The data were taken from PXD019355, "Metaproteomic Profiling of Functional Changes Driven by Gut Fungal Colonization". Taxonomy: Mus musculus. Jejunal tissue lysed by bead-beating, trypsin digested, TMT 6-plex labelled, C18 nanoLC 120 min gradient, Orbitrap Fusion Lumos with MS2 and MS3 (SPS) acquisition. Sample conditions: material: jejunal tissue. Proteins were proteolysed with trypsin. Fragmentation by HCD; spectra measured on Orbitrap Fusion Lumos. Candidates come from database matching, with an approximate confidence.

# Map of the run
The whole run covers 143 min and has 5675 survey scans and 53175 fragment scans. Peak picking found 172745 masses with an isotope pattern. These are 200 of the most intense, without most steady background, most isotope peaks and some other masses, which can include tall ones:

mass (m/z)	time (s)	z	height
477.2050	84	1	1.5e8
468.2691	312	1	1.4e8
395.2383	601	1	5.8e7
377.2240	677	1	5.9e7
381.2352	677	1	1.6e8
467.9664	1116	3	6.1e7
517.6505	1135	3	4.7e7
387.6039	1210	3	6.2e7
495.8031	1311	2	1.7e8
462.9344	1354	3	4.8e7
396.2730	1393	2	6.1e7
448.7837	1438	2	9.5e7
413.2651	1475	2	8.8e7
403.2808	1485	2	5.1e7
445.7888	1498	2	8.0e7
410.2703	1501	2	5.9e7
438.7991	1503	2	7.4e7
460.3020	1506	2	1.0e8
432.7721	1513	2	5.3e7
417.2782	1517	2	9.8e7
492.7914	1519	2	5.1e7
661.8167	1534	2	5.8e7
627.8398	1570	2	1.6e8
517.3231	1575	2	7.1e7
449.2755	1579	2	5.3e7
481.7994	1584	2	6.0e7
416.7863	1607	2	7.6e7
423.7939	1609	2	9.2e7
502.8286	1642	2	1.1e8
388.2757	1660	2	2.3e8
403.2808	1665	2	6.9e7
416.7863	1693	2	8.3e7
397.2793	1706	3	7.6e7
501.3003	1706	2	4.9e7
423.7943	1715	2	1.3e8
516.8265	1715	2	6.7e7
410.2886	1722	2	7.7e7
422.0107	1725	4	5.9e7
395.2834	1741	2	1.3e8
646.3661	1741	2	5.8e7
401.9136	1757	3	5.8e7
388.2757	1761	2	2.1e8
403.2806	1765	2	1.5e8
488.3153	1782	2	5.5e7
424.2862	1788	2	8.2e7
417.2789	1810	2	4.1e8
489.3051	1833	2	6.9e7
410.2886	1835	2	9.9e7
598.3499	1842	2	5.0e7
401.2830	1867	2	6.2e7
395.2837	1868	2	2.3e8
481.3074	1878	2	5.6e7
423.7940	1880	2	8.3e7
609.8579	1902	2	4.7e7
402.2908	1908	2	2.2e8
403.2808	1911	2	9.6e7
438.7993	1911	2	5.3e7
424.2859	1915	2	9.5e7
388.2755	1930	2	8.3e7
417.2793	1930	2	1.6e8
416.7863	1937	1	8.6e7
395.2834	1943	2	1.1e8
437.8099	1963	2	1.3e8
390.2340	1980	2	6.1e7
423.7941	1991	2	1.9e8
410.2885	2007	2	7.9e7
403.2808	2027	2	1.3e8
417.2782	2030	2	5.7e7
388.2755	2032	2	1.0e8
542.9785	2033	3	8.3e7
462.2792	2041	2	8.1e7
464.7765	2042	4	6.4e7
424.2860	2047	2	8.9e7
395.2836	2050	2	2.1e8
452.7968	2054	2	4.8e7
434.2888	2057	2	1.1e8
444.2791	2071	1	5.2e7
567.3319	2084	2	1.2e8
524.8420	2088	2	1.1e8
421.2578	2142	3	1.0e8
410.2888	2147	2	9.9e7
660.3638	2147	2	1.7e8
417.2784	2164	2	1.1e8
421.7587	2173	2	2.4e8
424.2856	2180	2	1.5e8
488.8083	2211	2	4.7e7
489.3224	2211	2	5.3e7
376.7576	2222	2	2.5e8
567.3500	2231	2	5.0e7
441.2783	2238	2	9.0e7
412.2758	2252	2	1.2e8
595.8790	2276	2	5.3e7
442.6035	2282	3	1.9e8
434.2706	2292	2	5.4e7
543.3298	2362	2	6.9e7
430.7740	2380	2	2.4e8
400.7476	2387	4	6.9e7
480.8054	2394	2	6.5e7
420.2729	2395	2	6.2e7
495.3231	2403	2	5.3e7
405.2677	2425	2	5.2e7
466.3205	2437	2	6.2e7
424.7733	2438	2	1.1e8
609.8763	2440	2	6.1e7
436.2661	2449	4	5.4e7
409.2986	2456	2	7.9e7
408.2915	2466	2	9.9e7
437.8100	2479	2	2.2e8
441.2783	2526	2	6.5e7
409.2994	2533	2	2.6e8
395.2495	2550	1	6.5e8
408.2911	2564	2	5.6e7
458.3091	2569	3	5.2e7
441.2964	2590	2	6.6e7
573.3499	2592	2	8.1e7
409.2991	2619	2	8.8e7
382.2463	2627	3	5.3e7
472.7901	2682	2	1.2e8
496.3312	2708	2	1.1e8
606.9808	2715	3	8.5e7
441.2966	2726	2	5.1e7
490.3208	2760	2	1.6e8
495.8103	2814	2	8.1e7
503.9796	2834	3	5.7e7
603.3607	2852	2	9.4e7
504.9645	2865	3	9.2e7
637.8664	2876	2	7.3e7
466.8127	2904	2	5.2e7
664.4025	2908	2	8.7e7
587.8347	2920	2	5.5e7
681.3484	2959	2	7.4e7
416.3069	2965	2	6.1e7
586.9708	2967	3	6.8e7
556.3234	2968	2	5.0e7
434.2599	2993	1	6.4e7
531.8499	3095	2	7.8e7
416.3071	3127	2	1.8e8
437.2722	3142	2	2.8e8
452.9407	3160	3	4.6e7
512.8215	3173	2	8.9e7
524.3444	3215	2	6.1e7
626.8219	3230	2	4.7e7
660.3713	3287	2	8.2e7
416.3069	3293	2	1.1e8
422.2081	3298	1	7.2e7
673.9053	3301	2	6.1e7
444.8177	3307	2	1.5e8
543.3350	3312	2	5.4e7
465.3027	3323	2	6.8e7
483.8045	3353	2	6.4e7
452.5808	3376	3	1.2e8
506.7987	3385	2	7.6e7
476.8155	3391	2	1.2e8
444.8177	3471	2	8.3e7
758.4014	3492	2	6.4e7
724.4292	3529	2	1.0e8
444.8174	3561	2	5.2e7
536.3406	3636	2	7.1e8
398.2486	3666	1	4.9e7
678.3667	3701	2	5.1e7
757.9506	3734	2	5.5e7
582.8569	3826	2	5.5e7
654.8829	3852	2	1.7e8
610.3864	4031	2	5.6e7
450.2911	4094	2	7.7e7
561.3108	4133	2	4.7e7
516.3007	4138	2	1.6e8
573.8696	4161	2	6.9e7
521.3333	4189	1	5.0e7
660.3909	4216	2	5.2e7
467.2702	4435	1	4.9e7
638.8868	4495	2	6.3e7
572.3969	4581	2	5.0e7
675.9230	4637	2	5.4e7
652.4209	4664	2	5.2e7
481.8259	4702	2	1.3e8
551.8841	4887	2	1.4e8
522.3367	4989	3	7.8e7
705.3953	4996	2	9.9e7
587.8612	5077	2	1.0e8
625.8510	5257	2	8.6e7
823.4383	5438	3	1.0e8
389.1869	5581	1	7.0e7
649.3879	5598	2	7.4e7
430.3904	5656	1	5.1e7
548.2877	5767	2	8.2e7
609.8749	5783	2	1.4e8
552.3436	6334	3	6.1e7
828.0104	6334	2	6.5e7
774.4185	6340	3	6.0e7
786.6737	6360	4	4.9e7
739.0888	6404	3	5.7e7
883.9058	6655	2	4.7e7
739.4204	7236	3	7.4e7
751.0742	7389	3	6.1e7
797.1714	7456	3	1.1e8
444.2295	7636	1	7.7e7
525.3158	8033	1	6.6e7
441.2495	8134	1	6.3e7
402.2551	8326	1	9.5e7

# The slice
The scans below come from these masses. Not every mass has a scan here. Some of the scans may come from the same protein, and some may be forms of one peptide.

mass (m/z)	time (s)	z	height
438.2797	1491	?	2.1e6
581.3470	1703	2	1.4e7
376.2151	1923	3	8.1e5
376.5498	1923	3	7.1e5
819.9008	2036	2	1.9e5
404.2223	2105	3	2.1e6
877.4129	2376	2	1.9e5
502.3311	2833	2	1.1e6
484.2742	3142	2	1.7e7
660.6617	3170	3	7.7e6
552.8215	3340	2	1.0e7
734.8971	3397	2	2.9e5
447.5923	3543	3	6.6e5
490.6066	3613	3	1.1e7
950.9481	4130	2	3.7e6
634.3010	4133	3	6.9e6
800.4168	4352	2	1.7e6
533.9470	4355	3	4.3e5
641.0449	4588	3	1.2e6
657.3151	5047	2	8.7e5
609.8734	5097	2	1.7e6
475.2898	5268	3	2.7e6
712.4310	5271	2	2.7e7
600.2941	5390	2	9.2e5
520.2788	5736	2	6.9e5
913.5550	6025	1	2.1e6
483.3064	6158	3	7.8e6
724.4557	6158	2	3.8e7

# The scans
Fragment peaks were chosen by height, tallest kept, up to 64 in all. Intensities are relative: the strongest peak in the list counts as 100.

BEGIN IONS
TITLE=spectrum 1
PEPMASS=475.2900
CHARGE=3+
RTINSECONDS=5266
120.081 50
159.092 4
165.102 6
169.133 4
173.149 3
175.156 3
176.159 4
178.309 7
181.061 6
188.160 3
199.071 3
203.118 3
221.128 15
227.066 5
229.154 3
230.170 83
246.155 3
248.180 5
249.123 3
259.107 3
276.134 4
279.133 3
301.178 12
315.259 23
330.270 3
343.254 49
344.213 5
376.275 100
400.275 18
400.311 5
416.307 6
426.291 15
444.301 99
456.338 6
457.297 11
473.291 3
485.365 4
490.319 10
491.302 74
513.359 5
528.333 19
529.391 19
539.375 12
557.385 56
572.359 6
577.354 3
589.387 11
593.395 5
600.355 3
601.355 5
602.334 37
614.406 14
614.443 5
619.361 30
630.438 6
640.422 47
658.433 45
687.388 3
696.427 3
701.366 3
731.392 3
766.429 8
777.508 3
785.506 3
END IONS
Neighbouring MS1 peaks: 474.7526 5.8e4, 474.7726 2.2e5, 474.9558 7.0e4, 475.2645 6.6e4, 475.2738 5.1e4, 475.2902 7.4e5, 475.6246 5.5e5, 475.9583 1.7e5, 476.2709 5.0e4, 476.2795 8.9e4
Top candidate: [TMT6plex]-ITITFQDK[TMT6plex], 99%
Assignments:
120.081	F immonium
221.128	TF-CO internal
230.170	whole tag
246.155	y2++
249.123	TF internal
276.134	FQ internal
301.178	y3-H2O++
315.259	a1
343.254	b1
376.275	y1
416.307	a2
426.291	b2-H2O
444.301	b2
473.291	y2-H2O
491.302	y2
529.391	a3
539.375	b3-H2O
557.385	b3
601.355	y3-H2O
602.334	y3-NH3
619.361	y3
630.438	a4
640.422	b4-H2O
658.433	b4
766.429	y4

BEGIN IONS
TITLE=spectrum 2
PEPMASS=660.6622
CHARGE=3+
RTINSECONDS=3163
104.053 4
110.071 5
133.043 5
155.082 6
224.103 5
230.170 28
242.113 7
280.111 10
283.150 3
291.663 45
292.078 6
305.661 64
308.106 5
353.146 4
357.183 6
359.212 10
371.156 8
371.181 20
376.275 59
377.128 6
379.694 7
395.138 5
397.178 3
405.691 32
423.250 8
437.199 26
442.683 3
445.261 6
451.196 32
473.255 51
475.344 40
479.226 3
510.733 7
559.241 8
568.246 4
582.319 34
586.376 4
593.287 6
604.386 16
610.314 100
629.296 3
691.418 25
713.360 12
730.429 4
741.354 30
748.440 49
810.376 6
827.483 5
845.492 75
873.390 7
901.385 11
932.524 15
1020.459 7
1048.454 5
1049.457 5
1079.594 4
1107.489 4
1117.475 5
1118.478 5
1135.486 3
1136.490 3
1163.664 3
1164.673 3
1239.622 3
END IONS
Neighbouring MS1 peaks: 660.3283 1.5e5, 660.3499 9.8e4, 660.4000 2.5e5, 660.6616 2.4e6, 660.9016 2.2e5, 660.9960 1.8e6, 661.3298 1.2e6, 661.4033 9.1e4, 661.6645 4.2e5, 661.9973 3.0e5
Top candidate: [TMT6plex]-ENHMC[Carbamidomethyl]FSPGSEVK[TMT6plex], 99%
Assignments:
104.053	M immonium
110.071	H immonium
133.043	C(cam) immonium
155.082	PG internal
224.103	SPG-H2O internal
230.170	whole tag
242.113	SPG internal
280.111	C[Carbamidomethyl]F-CO internal
292.078	MC[Carbamidomethyl] internal
305.661	b3++
308.106	C[Carbamidomethyl]F internal
359.212	b1
371.156	PGSE internal
371.181	b4++
376.275	y1
377.128	C[Carbamidomethyl]FS-H2O internal
395.138	C[Carbamidomethyl]FS internal
423.250	y6++
442.683	b5-NH3++
445.261	a2
451.196	b5++
473.255	b2
475.344	y2
559.241	b7-H2O++
568.246	b7++
582.319	a3
586.376	y3-H2O
593.287	b3-NH3
604.386	y3
610.314	b3
691.418	y4
713.360	a4
730.429	y5-H2O
741.354	b4
748.440	y5
827.483	y6-H2O
845.492	y6
873.390	a5
901.385	b5
932.524	y7
1020.459	a6
1048.454	b6
1049.457	b6 M+1
1079.594	y8
1107.489	a7
1117.475	b7-H2O
1118.478	b7-H2O M+1
1135.486	b7
1136.490	b7 M+1
1239.622	y9

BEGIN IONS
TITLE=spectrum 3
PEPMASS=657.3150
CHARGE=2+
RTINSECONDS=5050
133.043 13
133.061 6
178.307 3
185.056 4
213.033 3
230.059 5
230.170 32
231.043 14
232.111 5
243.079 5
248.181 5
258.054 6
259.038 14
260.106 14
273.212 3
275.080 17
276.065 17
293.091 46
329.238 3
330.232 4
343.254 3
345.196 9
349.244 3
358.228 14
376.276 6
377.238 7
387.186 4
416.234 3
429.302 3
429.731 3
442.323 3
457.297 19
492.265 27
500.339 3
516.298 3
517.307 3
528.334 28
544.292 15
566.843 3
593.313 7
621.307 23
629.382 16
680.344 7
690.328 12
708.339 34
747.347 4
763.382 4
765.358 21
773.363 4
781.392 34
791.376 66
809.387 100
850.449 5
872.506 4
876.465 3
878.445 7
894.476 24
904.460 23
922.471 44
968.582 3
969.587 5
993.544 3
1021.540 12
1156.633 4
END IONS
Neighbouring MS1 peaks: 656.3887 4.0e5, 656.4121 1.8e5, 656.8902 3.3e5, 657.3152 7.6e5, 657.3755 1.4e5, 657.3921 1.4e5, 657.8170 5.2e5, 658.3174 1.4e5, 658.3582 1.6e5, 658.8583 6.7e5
Top candidate: [TMT6plex]-FDESTIVC[Carbamidomethyl]N, 99%
Assignments:
133.043	C(cam) immonium
133.061	y1
230.170	whole tag
232.111	VC[Carbamidomethyl]-CO internal
260.106	VC[Carbamidomethyl] internal
275.080	y2-H2O
276.065	y2-NH3
293.091	y2
349.244	a1
377.238	b1
492.265	b2
593.313	a3
621.307	b3
680.344	a4
690.328	b4-H2O
708.339	b4
781.392	a5
791.376	b5-H2O
809.387	b5
894.476	a6
904.460	b6-H2O
922.471	b6
993.544	a7
1021.540	b7

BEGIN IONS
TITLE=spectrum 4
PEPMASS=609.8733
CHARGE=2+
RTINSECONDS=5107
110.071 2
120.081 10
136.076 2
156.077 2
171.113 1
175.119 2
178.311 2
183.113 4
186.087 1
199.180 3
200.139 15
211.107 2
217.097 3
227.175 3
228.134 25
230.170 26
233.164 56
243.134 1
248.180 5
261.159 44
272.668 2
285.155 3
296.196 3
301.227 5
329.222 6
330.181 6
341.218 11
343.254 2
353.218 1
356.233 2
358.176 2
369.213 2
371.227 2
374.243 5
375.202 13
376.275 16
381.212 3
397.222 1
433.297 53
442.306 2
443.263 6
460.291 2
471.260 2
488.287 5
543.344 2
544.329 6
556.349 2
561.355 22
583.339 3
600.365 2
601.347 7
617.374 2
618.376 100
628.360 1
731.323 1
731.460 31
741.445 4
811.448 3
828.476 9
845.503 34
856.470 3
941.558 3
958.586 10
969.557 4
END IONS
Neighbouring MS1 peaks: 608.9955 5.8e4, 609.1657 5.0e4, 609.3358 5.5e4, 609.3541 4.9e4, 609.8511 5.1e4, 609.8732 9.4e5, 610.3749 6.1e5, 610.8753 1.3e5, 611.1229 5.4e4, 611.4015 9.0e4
Top candidate: FLINLGQGK[TMT6plex], 99%
Assignments:
120.081	F immonium
171.113	LG internal
186.087	GQ internal
199.180	LI-CO internal
200.139	IN-CO internal
227.175	LI internal
228.134	IN internal
230.170	whole tag
233.164	a2
261.159	b2
285.155	NLG internal
341.218	LIN internal
356.233	b3-H2O
374.243	b3
376.275	y1
433.297	y2
460.291	a4
471.260	b4-NH3
488.287	b4
543.344	y3-H2O
544.329	y3-NH3
561.355	y3
600.365	y4-H2O
601.347	y4-NH3
618.376	y4
731.460	y5
828.476	y6-NH3
845.503	y6
941.558	y7-NH3
958.586	y7

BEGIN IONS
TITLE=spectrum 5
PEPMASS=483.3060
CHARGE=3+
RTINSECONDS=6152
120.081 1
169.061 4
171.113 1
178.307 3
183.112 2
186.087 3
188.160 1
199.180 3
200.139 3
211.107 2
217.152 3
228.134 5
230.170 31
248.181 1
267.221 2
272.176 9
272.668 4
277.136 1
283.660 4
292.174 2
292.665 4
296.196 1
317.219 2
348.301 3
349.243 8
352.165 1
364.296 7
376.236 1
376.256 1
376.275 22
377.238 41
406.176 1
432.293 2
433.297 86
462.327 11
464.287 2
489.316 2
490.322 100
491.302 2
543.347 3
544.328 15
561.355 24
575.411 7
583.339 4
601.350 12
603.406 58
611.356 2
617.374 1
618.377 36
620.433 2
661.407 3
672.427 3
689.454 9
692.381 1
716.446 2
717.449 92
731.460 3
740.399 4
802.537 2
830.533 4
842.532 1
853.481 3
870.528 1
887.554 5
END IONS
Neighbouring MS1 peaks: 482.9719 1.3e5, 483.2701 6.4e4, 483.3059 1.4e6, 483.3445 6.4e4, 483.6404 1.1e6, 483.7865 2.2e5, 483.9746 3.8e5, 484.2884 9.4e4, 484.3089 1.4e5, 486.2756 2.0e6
Against scan 4, the neutral mass is about 229.16 Da heavier. Shared peaks include that scan's y1, y2, y3, y4 and y5. Shifted by that mass: scan 4's b2 to 490.322, b3 to 603.406, b4 to 717.449.
Top candidate: [TMT6plex]-FLINLGQGK[TMT6plex], 99%
Assignments:
120.081	F immonium
171.113	LG internal
186.087	GQ internal
200.139	IN-CO internal
217.152	y2++
228.134	IN internal
230.170	whole tag
272.668	y3-NH3++
349.243	a1
376.275	y1
377.238	b1
433.297	y2
462.327	a2
490.322	b2
543.347	y3-H2O
544.328	y3-NH3
561.355	y3
575.411	a3
601.350	y4-NH3
603.406	b3
618.377	y4
689.454	a4
717.449	b4
731.460	y5
802.537	a5
830.533	b5
870.528	b6-NH3
887.554	b6

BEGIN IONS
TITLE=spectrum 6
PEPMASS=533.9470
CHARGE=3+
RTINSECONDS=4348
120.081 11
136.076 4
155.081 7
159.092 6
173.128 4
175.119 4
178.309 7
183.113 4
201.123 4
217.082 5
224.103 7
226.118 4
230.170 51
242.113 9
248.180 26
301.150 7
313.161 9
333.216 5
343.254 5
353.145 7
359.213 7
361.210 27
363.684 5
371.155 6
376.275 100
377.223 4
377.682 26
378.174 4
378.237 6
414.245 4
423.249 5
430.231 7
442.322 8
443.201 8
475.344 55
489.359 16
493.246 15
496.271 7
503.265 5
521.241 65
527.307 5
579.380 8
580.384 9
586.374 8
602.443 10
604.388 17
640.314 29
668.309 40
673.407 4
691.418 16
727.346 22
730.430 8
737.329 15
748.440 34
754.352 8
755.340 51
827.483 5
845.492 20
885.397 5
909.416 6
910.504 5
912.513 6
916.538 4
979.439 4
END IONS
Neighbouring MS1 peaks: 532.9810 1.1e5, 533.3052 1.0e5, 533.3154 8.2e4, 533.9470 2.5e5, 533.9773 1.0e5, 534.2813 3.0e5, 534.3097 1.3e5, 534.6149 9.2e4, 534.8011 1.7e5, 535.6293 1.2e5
Relative to scan 2, the neutral mass is about 380.15 Da lighter. Shared peaks include that scan's y1, y2, y3, y4, y5, y6 and y6++. Moved by the same mass: scan 2's b4 to 361.210 (b1 here), b5 to 521.241 (b2 here), b6 to 668.309 (b3 here), b7 to 755.340 (b4 here).
Top candidate: [TMT6plex]-MC[Carbamidomethyl]FSPGSEVK[TMT6plex], 99%
Assignments:
120.081	F immonium
155.081	PG internal
217.082	SE internal
224.103	SPG-H2O internal
230.170	whole tag
242.113	SPG internal
333.216	a1
361.210	b1
371.155	PGSE internal
376.275	y1
414.245	y6-H2O++
423.249	y6++
475.344	y2
493.246	a2
521.241	b2
586.374	y3-H2O
604.388	y3
640.314	a3
668.309	b3
673.407	y4-H2O
691.418	y4
727.346	a4
730.430	y5-H2O
737.329	b4-H2O
748.440	y5
755.340	b4
827.483	y6-H2O
845.492	y6
909.416	b6

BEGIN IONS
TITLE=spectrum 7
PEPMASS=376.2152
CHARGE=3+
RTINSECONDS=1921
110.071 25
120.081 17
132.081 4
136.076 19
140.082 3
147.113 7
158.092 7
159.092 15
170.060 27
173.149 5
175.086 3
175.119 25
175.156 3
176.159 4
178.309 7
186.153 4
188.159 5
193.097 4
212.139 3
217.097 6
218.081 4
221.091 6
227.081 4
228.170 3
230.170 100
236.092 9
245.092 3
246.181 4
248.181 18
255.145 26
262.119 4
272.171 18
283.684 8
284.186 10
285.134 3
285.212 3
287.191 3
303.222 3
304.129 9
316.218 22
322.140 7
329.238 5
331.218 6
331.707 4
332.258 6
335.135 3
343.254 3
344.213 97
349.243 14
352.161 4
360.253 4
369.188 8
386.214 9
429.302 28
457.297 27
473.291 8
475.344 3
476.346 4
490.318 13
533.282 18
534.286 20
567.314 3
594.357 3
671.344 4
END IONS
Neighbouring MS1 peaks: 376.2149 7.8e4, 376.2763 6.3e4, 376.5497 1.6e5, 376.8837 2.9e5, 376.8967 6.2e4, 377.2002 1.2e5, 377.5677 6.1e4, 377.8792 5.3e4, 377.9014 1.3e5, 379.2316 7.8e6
Top candidate: [TMT6plex]-NLHFNPR, 95%
Assignments:
110.071	H immonium
120.081	F immonium
158.092	y1-NH3
175.119	y1
230.170	whole tag
255.145	y2-NH3
262.119	FN internal
272.171	y2
285.134	HF internal
316.218	a1
344.213	b1
369.188	y3-NH3
386.214	y3
429.302	a2
457.297	b2
533.282	y4
594.357	b3

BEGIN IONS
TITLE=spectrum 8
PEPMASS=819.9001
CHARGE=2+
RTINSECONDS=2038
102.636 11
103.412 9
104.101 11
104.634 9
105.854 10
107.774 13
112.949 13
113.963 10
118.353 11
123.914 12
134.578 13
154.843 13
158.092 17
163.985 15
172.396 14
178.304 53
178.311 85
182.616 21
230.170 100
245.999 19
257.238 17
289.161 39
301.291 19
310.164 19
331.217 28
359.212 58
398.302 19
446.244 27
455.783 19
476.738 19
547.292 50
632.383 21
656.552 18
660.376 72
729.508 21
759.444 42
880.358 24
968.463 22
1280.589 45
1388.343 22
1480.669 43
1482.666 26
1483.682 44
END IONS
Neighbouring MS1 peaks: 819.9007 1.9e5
Top candidate: [TMT6plex]-ESTIVC[Carbamidomethyl]NTSEGGR, 99%
Assignments:
158.092	y1-NH3
230.170	whole tag
289.161	y3
331.217	a1
359.212	b1
446.244	b2
547.292	b3
632.383	a4
660.376	b4
759.444	b5
880.358	y8
1280.589	y12

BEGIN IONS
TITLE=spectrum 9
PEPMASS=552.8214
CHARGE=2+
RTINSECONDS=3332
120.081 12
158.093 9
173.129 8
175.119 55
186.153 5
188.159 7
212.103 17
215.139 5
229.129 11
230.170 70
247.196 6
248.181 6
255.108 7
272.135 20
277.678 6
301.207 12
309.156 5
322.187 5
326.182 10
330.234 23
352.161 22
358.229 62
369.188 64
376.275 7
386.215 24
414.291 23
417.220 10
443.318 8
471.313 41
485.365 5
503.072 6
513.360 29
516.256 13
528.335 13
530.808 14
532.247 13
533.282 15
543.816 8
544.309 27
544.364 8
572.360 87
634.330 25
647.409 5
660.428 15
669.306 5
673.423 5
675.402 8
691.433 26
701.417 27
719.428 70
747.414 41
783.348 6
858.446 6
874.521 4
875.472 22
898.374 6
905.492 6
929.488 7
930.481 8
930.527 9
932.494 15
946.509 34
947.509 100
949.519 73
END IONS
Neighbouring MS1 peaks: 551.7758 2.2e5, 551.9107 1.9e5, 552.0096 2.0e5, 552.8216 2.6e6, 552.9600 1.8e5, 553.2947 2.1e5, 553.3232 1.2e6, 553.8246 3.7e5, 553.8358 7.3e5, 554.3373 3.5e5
Top candidate: [TMT6plex]-QLTFPNR, 95%
Assignments:
120.081	F immonium
158.093	y1-NH3
175.119	y1
212.103	PN internal
215.139	LT internal
230.170	whole tag
272.135	y2-NH3
309.156	y5-NH3++
330.234	a1
358.229	b1
369.188	y3-NH3
386.215	y3
443.318	a2
471.313	b2
516.256	y4-NH3
533.282	y4
543.816	parent-H2O++
544.309	parent-NH3++
544.364	a3
572.360	b3
634.330	y5
691.433	a4
701.417	b4-H2O
719.428	b4
747.414	y6
930.527	b6

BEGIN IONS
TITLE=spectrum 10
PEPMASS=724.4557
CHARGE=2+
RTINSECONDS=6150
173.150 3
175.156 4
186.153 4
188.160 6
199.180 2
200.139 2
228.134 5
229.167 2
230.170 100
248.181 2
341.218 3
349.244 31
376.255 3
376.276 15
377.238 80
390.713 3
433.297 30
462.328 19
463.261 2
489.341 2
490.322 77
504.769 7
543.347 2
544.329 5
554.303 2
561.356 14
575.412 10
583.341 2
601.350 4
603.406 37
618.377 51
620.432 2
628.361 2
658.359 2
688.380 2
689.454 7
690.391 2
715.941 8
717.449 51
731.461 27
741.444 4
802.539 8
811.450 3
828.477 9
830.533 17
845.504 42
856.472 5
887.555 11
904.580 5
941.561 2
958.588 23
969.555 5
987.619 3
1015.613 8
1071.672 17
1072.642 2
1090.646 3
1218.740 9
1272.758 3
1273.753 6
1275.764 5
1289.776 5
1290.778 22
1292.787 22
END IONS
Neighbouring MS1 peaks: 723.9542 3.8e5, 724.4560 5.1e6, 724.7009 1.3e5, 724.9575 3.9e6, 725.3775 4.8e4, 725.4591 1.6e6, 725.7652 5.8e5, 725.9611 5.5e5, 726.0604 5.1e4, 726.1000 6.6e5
Same neutral mass as scan 5, at another charge and at about the same time. Shared peaks include scan 5's b4, b5, b6, y1, y2, y3, y4 and y5.
Top candidate: [TMT6plex]-FLINLGQGK[TMT6plex], 99%
Assignments:
200.139	IN-CO internal
228.134	IN internal
230.170	whole tag
341.218	LIN internal
349.244	a1
376.276	y1
377.238	b1
433.297	y2
462.328	a2
490.322	b2
543.347	y3-H2O
544.329	y3-NH3
561.356	y3
575.412	a3
601.350	y4-NH3
603.406	b3
618.377	y4
689.454	a4
715.941	parent-NH3++
717.449	b4
731.461	y5
802.539	a5
828.477	y6-NH3
830.533	b5
845.504	y6
887.555	b6
941.561	y7-NH3
958.588	y7
987.619	a7
1015.613	b7
1071.672	y8
1072.642	b8

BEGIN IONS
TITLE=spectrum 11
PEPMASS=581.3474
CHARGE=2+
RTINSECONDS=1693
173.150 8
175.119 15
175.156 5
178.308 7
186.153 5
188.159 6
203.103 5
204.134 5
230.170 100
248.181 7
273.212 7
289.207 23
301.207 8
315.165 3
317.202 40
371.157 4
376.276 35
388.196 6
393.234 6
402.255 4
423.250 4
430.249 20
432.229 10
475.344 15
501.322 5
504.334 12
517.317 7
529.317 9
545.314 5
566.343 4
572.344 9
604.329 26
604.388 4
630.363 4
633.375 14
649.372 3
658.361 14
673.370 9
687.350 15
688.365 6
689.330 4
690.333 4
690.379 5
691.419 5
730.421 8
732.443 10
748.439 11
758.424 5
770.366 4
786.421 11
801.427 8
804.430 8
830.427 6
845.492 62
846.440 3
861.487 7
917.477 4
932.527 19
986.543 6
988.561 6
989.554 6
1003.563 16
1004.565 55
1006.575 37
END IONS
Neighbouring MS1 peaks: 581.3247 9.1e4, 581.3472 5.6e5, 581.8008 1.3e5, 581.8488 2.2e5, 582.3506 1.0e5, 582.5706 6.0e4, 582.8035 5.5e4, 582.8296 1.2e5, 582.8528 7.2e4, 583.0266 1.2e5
Relative to scan 6, the neutral mass is about 438.14 Da lighter. The peaks in common include scan 6's y1, y2, y3, y4, y5, y6 and y6++. Moved by the same mass: scan 6's b4 to 317.202 (b1 here).
Top candidate: [TMT6plex]-SPGSEVK[TMT6plex], 99%
Assignments:
230.170	whole tag
289.207	a1
317.202	b1
371.157	PGSE internal
376.276	y1
423.250	y6++
475.344	y2
572.344	parent-H2O++
604.388	y3
687.350	b5
691.419	y4
748.439	y5
758.424	a6
786.421	b6
845.492	y6

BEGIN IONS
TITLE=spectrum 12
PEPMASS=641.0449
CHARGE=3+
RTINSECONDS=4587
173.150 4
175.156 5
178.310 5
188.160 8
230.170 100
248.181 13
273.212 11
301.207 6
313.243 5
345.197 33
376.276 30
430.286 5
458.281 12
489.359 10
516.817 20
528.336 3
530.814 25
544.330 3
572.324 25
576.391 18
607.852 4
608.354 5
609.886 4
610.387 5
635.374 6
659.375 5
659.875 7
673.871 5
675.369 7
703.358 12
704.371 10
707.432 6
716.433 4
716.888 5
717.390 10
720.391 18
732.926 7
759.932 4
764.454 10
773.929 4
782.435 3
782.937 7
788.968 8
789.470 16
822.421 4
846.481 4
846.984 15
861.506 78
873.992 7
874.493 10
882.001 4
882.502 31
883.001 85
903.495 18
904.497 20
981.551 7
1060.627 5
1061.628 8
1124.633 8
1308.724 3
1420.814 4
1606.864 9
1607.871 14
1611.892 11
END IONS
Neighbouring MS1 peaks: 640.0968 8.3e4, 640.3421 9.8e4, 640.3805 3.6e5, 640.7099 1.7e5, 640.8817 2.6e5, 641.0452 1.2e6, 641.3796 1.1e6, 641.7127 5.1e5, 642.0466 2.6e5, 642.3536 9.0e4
Top candidate: [TMT6plex]-DLNMK[TMT6plex]PGMSLK[TMT6plex], 99%
Assignments:
230.170	whole tag
345.197	b1
376.276	y1
430.286	a2
458.281	b2
489.359	y2
530.814	b5++
544.330	a3
572.324	b3
576.391	y3
607.852	b7++
608.354	b7++ M+1
609.886	y7++
610.387	y7++ M+1
635.374	parent-NH3+++
675.369	a4
703.358	b4
707.432	y4
716.433	LNMK[TMT6plex] internal
716.888	b9++
764.454	y5
788.968	y10++
861.506	y6
1060.627	b5

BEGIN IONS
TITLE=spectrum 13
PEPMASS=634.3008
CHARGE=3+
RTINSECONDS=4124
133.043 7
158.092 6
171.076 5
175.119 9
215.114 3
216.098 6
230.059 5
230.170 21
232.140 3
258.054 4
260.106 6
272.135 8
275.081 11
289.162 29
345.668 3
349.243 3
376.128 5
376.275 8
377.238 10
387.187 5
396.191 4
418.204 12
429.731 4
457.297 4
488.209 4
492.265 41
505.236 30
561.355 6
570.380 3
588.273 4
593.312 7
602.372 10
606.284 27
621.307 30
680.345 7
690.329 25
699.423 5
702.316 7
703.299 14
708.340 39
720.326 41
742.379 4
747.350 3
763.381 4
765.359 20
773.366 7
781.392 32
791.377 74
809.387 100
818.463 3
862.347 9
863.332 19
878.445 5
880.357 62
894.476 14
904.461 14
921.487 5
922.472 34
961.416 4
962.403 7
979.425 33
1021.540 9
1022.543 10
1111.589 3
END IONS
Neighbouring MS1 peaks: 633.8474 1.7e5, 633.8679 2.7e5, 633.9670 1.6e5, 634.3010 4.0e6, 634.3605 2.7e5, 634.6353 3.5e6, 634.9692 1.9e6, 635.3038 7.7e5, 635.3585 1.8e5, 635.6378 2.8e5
Compared with scan 8, this peptide measures about 262.09 Da heavier. The peaks in common include scan 8's y3 and y8. Shifted by that mass: that scan's b1 to 621.307 (b3 here), b2 to 708.340 (b4 here), b3 to 809.387 (b5 here), b4 to 922.472 (b6 here), b5 to 1021.540 (b7 here).
Top candidate: [TMT6plex]-FDESTIVC[Carbamidomethyl]NTSEGGR, 99%
Assignments:
133.043	C(cam) immonium
158.092	y1-NH3
175.119	y1
215.114	y2-NH3
216.098	NT internal
230.170	whole tag
232.140	y2
260.106	VC[Carbamidomethyl] internal
272.135	y3-NH3
275.081	C[Carbamidomethyl]N internal
289.162	y3
349.243	a1
376.128	C[Carbamidomethyl]NT internal
377.238	b1
418.204	y4
488.209	y5-NH3
492.265	b2
505.236	y5
588.273	y6-H2O
593.312	a3
606.284	y6
621.307	b3
680.345	a4
690.329	b4-H2O
702.316	y7-H2O
703.299	y7-NH3
708.340	b4
720.326	y7
781.392	a5
791.377	b5-H2O
809.387	b5
862.347	y8-H2O
863.332	y8-NH3
880.357	y8
894.476	a6
904.461	b6-H2O
922.472	b6
961.416	y9-H2O
962.403	y9-NH3
979.425	y9
1021.540	b7
1022.543	b7 M+1

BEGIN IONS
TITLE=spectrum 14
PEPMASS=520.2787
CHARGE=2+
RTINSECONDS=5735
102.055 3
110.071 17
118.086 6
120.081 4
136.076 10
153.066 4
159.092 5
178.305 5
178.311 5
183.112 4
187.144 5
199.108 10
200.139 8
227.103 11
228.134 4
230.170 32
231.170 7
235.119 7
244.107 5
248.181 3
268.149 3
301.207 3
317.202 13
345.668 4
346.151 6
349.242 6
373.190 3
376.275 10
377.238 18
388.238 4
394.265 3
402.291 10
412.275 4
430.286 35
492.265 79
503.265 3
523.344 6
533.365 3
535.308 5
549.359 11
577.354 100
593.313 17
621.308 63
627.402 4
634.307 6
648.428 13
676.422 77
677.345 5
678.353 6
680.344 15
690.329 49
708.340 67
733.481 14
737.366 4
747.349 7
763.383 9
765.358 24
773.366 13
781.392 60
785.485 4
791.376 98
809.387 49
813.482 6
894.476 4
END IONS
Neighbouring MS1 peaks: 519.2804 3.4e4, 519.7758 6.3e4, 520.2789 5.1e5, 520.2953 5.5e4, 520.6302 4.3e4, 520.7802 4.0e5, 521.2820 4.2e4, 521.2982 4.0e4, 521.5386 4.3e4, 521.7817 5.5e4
Relative to scan 3, this peptide measures about 274.07 Da lighter. The peaks in common include that scan's b1, b2, b3, b4 and b5.
Top candidate: [TMT6plex]-FDESTIV, 99%
Assignments:
102.055	E immonium
118.086	y1
120.081	F immonium
230.170	whole tag
231.170	y2
349.242	a1
377.238	b1
492.265	b2
593.313	a3
621.308	b3
680.344	a4
690.329	b4-H2O
708.340	b4
781.392	a5
791.376	b5-H2O
809.387	b5

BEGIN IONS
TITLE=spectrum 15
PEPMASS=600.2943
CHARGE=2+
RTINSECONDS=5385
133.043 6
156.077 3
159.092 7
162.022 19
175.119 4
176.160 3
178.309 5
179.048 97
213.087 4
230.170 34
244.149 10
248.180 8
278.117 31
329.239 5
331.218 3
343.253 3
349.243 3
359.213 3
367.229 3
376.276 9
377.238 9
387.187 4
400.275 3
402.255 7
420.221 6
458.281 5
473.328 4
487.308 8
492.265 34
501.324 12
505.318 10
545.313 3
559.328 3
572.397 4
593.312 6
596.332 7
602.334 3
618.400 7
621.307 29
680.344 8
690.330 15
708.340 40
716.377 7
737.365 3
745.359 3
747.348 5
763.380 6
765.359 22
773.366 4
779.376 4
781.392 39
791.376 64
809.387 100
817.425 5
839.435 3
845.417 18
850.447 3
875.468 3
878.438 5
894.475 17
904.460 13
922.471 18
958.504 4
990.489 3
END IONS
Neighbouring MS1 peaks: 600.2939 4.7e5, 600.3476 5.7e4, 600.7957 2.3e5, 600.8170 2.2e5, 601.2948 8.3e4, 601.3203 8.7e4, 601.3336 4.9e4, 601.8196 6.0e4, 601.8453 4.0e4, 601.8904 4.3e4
Compared with scan 3, the neutral mass is about 114.04 Da lighter. Recurring here: scan 3's b1, b2, b3, b4, b5 and b6. Shifted by that mass: that scan's y2 to 179.048 (y1 here).
Top candidate: [TMT6plex]-FDESTIVC[Carbamidomethyl], 99%
Assignments:
133.043	C(cam) immonium
179.048	y1
230.170	whole tag
278.117	y2
349.243	a1
377.238	b1
492.265	b2
593.312	a3
621.307	b3
680.344	a4
690.330	b4-H2O
708.340	b4
781.392	a5
791.376	b5-H2O
809.387	b5
894.475	a6
904.460	b6-H2O
922.471	b6

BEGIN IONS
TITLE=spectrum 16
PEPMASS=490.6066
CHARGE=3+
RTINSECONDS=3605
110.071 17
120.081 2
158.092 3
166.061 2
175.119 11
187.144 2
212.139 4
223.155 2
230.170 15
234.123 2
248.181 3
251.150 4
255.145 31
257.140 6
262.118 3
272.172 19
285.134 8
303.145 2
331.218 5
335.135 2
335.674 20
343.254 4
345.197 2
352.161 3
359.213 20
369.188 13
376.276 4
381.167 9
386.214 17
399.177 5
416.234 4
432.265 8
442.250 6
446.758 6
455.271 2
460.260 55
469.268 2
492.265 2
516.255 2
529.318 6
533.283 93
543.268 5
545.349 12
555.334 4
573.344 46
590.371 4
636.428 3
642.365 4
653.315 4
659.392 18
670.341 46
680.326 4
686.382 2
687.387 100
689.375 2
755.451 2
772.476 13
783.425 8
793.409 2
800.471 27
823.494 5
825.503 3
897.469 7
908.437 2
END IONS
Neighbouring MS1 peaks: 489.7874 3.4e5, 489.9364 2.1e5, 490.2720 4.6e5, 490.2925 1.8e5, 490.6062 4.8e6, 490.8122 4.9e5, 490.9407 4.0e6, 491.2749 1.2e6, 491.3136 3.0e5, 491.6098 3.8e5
Against scan 7, this peptide measures about 343.17 Da heavier. The peaks in common include that scan's y1, y2, y3 and y4. Moved by the same mass: that scan's b1 to 687.387 (b4 here), b2 to 800.471 (b5 here).
Top candidate: [TMT6plex]-ETLNLHFNPR, 99%
Assignments:
110.071	H immonium
120.081	F immonium
158.092	y1-NH3
175.119	y1
223.155	LH-CO internal
230.170	whole tag
234.123	FN-CO internal
251.150	LH internal
255.145	y2-NH3
257.140	HF-CO internal
262.118	FN internal
272.172	y2
285.134	HF internal
331.218	a1
335.674	y5++
359.213	b1
369.188	y3-NH3
386.214	y3
399.177	HFN internal
432.265	a2
442.250	b2-H2O
460.260	b2
469.268	b6++
516.255	y4-NH3
533.283	y4
545.349	a3
555.334	b3-H2O
573.344	b3
653.315	y5-NH3
659.392	a4
670.341	y5
687.387	b4
772.476	a5
783.425	y6
800.471	b5
897.469	y7

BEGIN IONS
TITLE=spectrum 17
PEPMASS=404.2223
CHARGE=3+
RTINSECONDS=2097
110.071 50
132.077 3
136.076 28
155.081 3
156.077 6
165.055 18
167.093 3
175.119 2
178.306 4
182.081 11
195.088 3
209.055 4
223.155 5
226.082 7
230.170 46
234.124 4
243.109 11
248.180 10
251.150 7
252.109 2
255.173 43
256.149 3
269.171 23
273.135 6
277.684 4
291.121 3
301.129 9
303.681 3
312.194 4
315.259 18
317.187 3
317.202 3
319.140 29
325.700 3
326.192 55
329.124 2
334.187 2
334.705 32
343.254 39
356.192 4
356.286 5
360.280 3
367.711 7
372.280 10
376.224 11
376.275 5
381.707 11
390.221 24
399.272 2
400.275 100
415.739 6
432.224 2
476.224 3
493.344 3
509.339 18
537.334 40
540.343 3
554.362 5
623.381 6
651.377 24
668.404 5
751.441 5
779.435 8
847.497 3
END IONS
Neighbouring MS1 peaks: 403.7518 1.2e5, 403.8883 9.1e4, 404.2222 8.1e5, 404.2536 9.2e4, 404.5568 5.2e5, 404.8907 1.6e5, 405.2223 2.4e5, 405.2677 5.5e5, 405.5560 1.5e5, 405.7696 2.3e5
Top candidate: [TMT6plex]-LGHNQLHY, 99%
Assignments:
110.071	H immonium
136.076	Y immonium
167.093	GH-CO internal
182.081	y1
195.088	GH internal
223.155	LH-CO internal
230.170	whole tag
243.109	NQ internal
251.150	LH internal
252.109	HN internal
269.171	b3++
301.129	y2-H2O
315.259	a1
317.187	b4-H2O++
319.140	y2
326.192	b4++
343.254	b1
356.192	NQL internal
372.280	a2
381.707	b5-NH3++
390.221	b5++
400.275	b2
432.224	y3
509.339	a3
537.334	b3
623.381	a4
651.377	b4
751.441	a5
779.435	b5

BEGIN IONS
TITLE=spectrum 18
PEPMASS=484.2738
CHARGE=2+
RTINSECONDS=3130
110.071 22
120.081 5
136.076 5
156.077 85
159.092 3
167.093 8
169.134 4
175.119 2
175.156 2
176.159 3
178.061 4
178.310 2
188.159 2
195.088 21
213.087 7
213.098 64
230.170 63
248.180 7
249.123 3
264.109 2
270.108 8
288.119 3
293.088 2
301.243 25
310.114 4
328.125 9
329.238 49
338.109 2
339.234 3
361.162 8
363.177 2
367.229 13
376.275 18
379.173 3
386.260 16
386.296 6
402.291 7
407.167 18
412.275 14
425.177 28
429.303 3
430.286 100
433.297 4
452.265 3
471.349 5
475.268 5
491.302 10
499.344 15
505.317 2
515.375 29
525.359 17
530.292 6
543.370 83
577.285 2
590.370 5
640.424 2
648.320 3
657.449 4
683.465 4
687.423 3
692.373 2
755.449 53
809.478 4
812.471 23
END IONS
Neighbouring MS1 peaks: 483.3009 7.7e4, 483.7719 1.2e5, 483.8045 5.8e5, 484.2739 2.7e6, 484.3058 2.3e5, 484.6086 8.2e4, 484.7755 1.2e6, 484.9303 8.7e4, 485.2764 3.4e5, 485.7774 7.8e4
Top candidate: [TMT6plex]-VTLPDGH, 99%
Assignments:
110.071	H immonium
156.077	y1
195.088	y2-H2O
213.087	PD internal
213.098	y2
230.170	whole tag
270.108	PDG internal
301.243	a1
310.114	y3-H2O
328.125	y3
329.238	b1
402.291	a2
407.167	y4-H2O
412.275	b2-H2O
425.177	y4
430.286	b2
475.268	parent-H2O++
515.375	a3
525.359	b3-H2O
543.370	b3
640.424	b4
755.449	b5
812.471	b6

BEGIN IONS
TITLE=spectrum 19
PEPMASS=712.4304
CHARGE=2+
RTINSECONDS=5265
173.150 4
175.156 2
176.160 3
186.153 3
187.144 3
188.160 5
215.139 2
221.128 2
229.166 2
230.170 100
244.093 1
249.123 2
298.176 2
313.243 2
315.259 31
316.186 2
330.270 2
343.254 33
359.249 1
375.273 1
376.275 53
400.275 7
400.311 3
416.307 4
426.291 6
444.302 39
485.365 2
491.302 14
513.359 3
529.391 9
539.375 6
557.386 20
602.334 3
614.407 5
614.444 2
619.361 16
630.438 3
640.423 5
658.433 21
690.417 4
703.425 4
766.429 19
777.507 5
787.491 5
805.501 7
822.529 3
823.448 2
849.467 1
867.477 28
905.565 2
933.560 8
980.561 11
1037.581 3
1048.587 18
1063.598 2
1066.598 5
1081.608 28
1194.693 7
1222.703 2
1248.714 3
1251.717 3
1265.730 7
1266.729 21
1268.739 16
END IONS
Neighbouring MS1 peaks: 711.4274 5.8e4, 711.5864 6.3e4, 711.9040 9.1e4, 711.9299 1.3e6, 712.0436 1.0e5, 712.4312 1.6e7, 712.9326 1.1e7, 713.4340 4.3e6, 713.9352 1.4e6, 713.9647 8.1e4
Same neutral mass as scan 1, in a different charge state and at about the same time. The peaks in common include that scan's b1, b2, b3, b4, y1, y2, y3 and y4.
Top candidate: [TMT6plex]-ITITFQDK[TMT6plex], 99%
Assignments:
187.144	TI-CO internal
215.139	TI internal
221.128	TF-CO internal
230.170	whole tag
244.093	QD internal
249.123	TF internal
298.176	TIT-H2O internal
315.259	a1
316.186	TIT internal
343.254	b1
359.249	y1-NH3
376.275	y1
416.307	a2
426.291	b2-H2O
444.302	b2
491.302	y2
529.391	a3
539.375	b3-H2O
557.386	b3
602.334	y3-NH3
619.361	y3
630.438	a4
640.423	b4-H2O
658.433	b4
703.425	parent-H2O++
766.429	y4
777.507	a5
787.491	b5-H2O
805.501	b5
849.467	y5-H2O
867.477	y5
905.565	a6
933.560	b6
980.561	y6
1048.587	b7
1063.598	y7-H2O
1081.608	y7

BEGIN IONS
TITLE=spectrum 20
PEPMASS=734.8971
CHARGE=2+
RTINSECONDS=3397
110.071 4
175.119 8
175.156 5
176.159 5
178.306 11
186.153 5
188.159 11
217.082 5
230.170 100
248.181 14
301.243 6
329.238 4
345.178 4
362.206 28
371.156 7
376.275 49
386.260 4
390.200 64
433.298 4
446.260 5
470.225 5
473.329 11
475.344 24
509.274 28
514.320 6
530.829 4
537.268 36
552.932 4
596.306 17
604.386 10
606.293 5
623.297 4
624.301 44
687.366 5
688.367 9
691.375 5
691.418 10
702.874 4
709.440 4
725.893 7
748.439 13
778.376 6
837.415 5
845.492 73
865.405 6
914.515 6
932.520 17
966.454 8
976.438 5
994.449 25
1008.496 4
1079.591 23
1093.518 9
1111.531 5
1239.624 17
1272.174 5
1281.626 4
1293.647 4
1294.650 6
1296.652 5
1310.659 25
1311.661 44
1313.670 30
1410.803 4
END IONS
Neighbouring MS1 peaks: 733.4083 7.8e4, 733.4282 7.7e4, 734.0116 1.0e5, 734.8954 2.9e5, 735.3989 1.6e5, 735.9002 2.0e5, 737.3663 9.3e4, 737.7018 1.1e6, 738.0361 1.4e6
Compared with scan 6, the neutral mass is about 131.04 Da lighter. The peaks in common include scan 6's y1, y2, y3, y4, y5 and y6. Shifted by that mass: scan 6's b2 to 390.200 (b1 here), b3 to 537.268 (b2 here), b4 to 624.301 (b3 here), b6 to 778.376 (b5 here).
Top candidate: [TMT6plex]-C[Carbamidomethyl]FSPGSEVK[TMT6plex], 99%
Assignments:
217.082	SE internal
230.170	whole tag
362.206	a1
371.156	PGSE internal
376.275	y1
390.200	b1
470.225	PGSEV internal
475.344	y2
509.274	a2
537.268	b2
596.306	a3
604.386	y3
606.293	b3-H2O
624.301	b3
691.418	y4
725.893	parent-H2O++
748.439	y5
778.376	b5
837.415	a6
845.492	y6
865.405	b6
914.515	y7-H2O
932.520	y7
966.454	a7
976.438	b7-H2O
994.449	b7
1079.591	y8
1093.518	b8

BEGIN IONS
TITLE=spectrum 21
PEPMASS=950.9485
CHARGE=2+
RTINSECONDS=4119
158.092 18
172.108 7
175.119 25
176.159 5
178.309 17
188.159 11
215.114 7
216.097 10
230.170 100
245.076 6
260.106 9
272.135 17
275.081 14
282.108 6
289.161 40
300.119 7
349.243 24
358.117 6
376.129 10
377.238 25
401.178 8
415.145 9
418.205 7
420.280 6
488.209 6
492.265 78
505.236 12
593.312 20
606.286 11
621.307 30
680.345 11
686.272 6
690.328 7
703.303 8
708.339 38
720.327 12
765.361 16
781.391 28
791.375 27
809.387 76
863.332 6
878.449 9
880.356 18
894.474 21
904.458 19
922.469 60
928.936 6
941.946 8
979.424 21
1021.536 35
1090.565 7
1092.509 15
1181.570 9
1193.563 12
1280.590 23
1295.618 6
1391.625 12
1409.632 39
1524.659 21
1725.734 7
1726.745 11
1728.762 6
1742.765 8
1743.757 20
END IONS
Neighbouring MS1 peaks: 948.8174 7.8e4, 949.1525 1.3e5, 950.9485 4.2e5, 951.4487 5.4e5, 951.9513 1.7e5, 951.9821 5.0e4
Same neutral mass as scan 13, at another charge and at about the same time. The peaks in common include scan 13's y1, y3, y4, y5, y6, y7, y8 and y9.
Top candidate: [TMT6plex]-FDESTIVC[Carbamidomethyl]NTSEGGR, 99%
Assignments:
158.092	y1-NH3
175.119	y1
215.114	y2-NH3
216.097	NT internal
230.170	whole tag
245.076	DE internal
260.106	VC[Carbamidomethyl] internal
272.135	y3-NH3
275.081	C[Carbamidomethyl]N internal
289.161	y3
349.243	a1
358.117	C[Carbamidomethyl]NT-H2O internal
376.129	C[Carbamidomethyl]NT internal
377.238	b1
401.178	y4-NH3
418.205	y4
488.209	y5-NH3
492.265	b2
505.236	y5
593.312	a3
606.286	y6
621.307	b3
680.345	a4
690.328	b4-H2O
703.303	y7-NH3
708.339	b4
720.327	y7
781.391	a5
791.375	b5-H2O
809.387	b5
863.332	y8-NH3
880.356	y8
894.474	a6
904.458	b6-H2O
922.469	b6
941.946	parent-H2O++
979.424	y9
1021.536	b7
1092.509	y10
1181.570	b8
1193.563	y11
1280.590	y12
1295.618	b9
1391.625	y13-H2O
1409.632	y13
1524.659	y14

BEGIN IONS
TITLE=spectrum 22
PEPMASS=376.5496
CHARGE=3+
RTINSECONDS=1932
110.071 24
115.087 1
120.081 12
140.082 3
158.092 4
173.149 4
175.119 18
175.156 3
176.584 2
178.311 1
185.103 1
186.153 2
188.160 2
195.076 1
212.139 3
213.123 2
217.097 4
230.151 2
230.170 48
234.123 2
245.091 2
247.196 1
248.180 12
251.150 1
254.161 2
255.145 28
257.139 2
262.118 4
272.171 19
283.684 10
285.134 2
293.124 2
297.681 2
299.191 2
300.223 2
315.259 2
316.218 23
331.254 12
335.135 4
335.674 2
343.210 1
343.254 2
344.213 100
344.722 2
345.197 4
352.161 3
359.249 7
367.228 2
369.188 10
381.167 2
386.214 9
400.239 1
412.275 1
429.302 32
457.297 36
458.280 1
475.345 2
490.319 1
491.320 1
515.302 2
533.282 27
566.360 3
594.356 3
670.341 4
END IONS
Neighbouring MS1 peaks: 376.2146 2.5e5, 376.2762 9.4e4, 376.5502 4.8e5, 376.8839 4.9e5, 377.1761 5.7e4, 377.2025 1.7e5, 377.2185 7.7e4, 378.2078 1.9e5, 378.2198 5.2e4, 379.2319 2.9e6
Top candidate: [TMT6plex]-NLHFNPR via the M+1 peak, 99%
Assignments:
110.071	H immonium
120.081	F immonium
158.092	y1-NH3
175.119	y1
230.170	whole tag
234.123	FN-CO internal
251.150	LH internal
254.161	y2-H2O
255.145	y2-NH3
257.139	HF-CO internal
262.118	FN internal
272.171	y2
285.134	HF internal
297.681	b3++
316.218	a1
335.674	y5++
344.213	b1
369.188	y3-NH3
386.214	y3
429.302	a2
457.297	b2
533.282	y4
566.360	a3
594.356	b3
670.341	y5

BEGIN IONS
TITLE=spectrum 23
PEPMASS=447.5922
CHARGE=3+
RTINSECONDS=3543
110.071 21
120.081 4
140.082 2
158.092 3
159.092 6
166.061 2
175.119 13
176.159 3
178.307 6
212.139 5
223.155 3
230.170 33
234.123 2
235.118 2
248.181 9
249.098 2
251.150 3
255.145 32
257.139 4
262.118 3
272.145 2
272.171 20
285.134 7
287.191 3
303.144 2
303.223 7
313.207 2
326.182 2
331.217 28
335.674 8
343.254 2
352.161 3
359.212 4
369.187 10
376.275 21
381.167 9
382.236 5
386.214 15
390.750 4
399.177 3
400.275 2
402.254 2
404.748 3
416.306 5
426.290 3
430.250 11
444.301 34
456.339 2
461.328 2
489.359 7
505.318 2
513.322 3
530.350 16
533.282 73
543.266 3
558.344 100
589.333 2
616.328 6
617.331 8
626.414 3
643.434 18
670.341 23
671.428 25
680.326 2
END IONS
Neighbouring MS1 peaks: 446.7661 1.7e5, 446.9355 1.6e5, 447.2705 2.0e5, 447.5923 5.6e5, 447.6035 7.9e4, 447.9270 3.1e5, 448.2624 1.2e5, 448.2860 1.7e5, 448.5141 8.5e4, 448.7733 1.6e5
Against scan 16, this peptide measures about 129.04 Da lighter. Shared peaks include that scan's y1, y2, y3, y4, y5 and y5++. Shifted by that mass, divided by the ion's charge: that scan's b2 to 331.217 (b1 here), b3 to 444.301 (b2 here), b4 to 558.344 (b3 here), b5 to 671.428 (b4 here), b6++ to 404.748 (b5++ here).
Top candidate: [TMT6plex]-TLNLHFNPR, 99%
Assignments:
110.071	H immonium
120.081	F immonium
158.092	y1-NH3
175.119	y1
223.155	LH-CO internal
230.170	whole tag
234.123	FN-CO internal
251.150	LH internal
255.145	y2-NH3
257.139	HF-CO internal
262.118	FN internal
272.171	y2
285.134	HF internal
303.223	a1
331.217	b1
335.674	y5++
369.187	y3-NH3
386.214	y3
399.177	HFN internal
404.748	b5++
416.306	a2
426.290	b2-H2O
444.301	b2
530.350	a3
533.282	y4
558.344	b3
643.434	a4
670.341	y5
671.428	b4

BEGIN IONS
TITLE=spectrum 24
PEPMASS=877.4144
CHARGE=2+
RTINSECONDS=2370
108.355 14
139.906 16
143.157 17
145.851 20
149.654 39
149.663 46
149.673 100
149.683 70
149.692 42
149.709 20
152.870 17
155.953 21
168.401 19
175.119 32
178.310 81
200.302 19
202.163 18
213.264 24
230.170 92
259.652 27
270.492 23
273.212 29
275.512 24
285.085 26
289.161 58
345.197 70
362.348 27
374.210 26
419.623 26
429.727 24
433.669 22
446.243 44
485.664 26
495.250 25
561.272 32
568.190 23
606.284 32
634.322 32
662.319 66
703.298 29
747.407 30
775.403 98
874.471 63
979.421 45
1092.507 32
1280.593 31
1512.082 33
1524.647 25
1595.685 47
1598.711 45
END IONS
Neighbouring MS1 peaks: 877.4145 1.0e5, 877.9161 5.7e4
Against scan 8, this peptide measures about 115.03 Da heavier. The peaks in common include that scan's y3 and y12. Shifted by that mass: that scan's b2 to 561.272 (b3 here), b3 to 662.319 (b4 here), b4 to 775.403 (b5 here), b5 to 874.471 (b6 here).
Top candidate: [TMT6plex]-DESTIVC[Carbamidomethyl]NTSEGGR, 99%
Assignments:
175.119	y1
230.170	whole tag
289.161	y3
345.197	b1
446.243	a2
561.272	b3
606.284	y6
634.322	a4
662.319	b4
703.298	y7-NH3
747.407	a5
775.403	b5
874.471	b6
979.421	y9
1092.507	y10
1280.593	y12

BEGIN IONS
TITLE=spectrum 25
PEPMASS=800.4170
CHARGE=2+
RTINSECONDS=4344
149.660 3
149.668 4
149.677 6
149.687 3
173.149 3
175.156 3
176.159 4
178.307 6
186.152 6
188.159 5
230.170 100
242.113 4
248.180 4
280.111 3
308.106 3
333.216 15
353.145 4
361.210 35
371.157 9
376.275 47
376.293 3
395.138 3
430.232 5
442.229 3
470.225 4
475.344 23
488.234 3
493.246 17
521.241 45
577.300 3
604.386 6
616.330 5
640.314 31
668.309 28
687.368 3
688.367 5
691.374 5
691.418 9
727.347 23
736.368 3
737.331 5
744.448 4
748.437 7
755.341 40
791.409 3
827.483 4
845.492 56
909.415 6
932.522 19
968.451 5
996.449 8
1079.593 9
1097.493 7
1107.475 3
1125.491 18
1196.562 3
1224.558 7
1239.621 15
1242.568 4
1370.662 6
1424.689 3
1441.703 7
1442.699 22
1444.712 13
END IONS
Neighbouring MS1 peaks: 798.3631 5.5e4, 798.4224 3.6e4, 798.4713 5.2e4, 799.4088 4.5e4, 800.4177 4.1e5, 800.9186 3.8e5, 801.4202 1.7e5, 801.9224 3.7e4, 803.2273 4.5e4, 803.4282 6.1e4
The same neutral mass as scan 6, in a different charge state and at about the same time. Shared peaks include scan 6's b4, b6, y1, y2, y3, y4, y5 and y6.
Top candidate: [TMT6plex]-MC[Carbamidomethyl]FSPGSEVK[TMT6plex], 99%
Assignments:
230.170	whole tag
242.113	SPG internal
280.111	C[Carbamidomethyl]F-CO internal
308.106	C[Carbamidomethyl]F internal
333.216	a1
361.210	b1
371.157	PGSE internal
376.275	y1
395.138	C[Carbamidomethyl]FS internal
470.225	PGSEV internal
475.344	y2
493.246	a2
521.241	b2
604.386	y3
640.314	a3
668.309	b3
691.418	y4
727.347	a4
737.331	b4-H2O
748.437	y5
755.341	b4
791.409	parent-H2O++
827.483	y6-H2O
845.492	y6
909.415	b6
932.522	y7
968.451	a7
996.449	b7
1079.593	y8
1097.493	a8
1107.475	b8-H2O
1125.491	b8
1196.562	a9
1224.558	b9
1239.621	y9

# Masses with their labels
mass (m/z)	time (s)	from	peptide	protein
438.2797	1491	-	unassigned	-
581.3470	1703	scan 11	[TMT6plex]-SPGSEVK[TMT6plex]	Lgals2
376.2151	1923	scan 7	[TMT6plex]-NLHFNPR	Lgals2 (or a close relative)
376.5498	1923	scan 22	[TMT6plex]-NLHFNPR via the M+1 peak	Lgals2 (or a close relative)
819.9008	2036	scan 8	[TMT6plex]-ESTIVC[Carbamidomethyl]NTSEGGR	Lgals2
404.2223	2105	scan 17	[TMT6plex]-LGHNQLHY	Lgals2
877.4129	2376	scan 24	[TMT6plex]-DESTIVC[Carbamidomethyl]NTSEGGR	Lgals2
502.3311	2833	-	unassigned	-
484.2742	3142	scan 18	[TMT6plex]-VTLPDGH	Lgals2
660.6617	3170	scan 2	[TMT6plex]-ENHMC[Carbamidomethyl]FSPGSEVK[TMT6plex]	Lgals2
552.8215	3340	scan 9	[TMT6plex]-QLTFPNR	Lgals2
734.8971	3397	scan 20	[TMT6plex]-C[Carbamidomethyl]FSPGSEVK[TMT6plex]	Lgals2
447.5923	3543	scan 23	[TMT6plex]-TLNLHFNPR	Lgals2
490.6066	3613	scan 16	[TMT6plex]-ETLNLHFNPR	Lgals2
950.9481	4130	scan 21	[TMT6plex]-FDESTIVC[Carbamidomethyl]NTSEGGR	Lgals2
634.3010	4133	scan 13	[TMT6plex]-FDESTIVC[Carbamidomethyl]NTSEGGR	Lgals2
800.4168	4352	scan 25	[TMT6plex]-MC[Carbamidomethyl]FSPGSEVK[TMT6plex]	Lgals2
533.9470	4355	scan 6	[TMT6plex]-MC[Carbamidomethyl]FSPGSEVK[TMT6plex]	Lgals2
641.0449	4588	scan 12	[TMT6plex]-DLNMK[TMT6plex]PGMSLK[TMT6plex]	Lgals2
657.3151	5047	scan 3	[TMT6plex]-FDESTIVC[Carbamidomethyl]N	Lgals2
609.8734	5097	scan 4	FLINLGQGK[TMT6plex]	Lgals2
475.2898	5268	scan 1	[TMT6plex]-ITITFQDK[TMT6plex]	Lgals2
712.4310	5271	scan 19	[TMT6plex]-ITITFQDK[TMT6plex]	Lgals2
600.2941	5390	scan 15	[TMT6plex]-FDESTIVC[Carbamidomethyl]	Lgals2
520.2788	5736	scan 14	[TMT6plex]-FDESTIV	Lgals2
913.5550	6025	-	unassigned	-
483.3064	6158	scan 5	[TMT6plex]-FLINLGQGK[TMT6plex]	Lgals2
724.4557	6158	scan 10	[TMT6plex]-FLINLGQGK[TMT6plex]	Lgals2

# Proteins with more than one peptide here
- Scans 1, 2, 3, 4, 5, 6, 7, 8, 9, 10, 11, 12, 13, 14, 15, 16, 17, 18, 19, 20, 21, 22, 23, 24 and 25: 19 peptides of Galectin-2 (Lgals2, Q9CQW5). These scans cover residues 9-19, 31-64, 71-91 and 95-116 of its 130 residues. 1 of the peptides could also come from a close relative.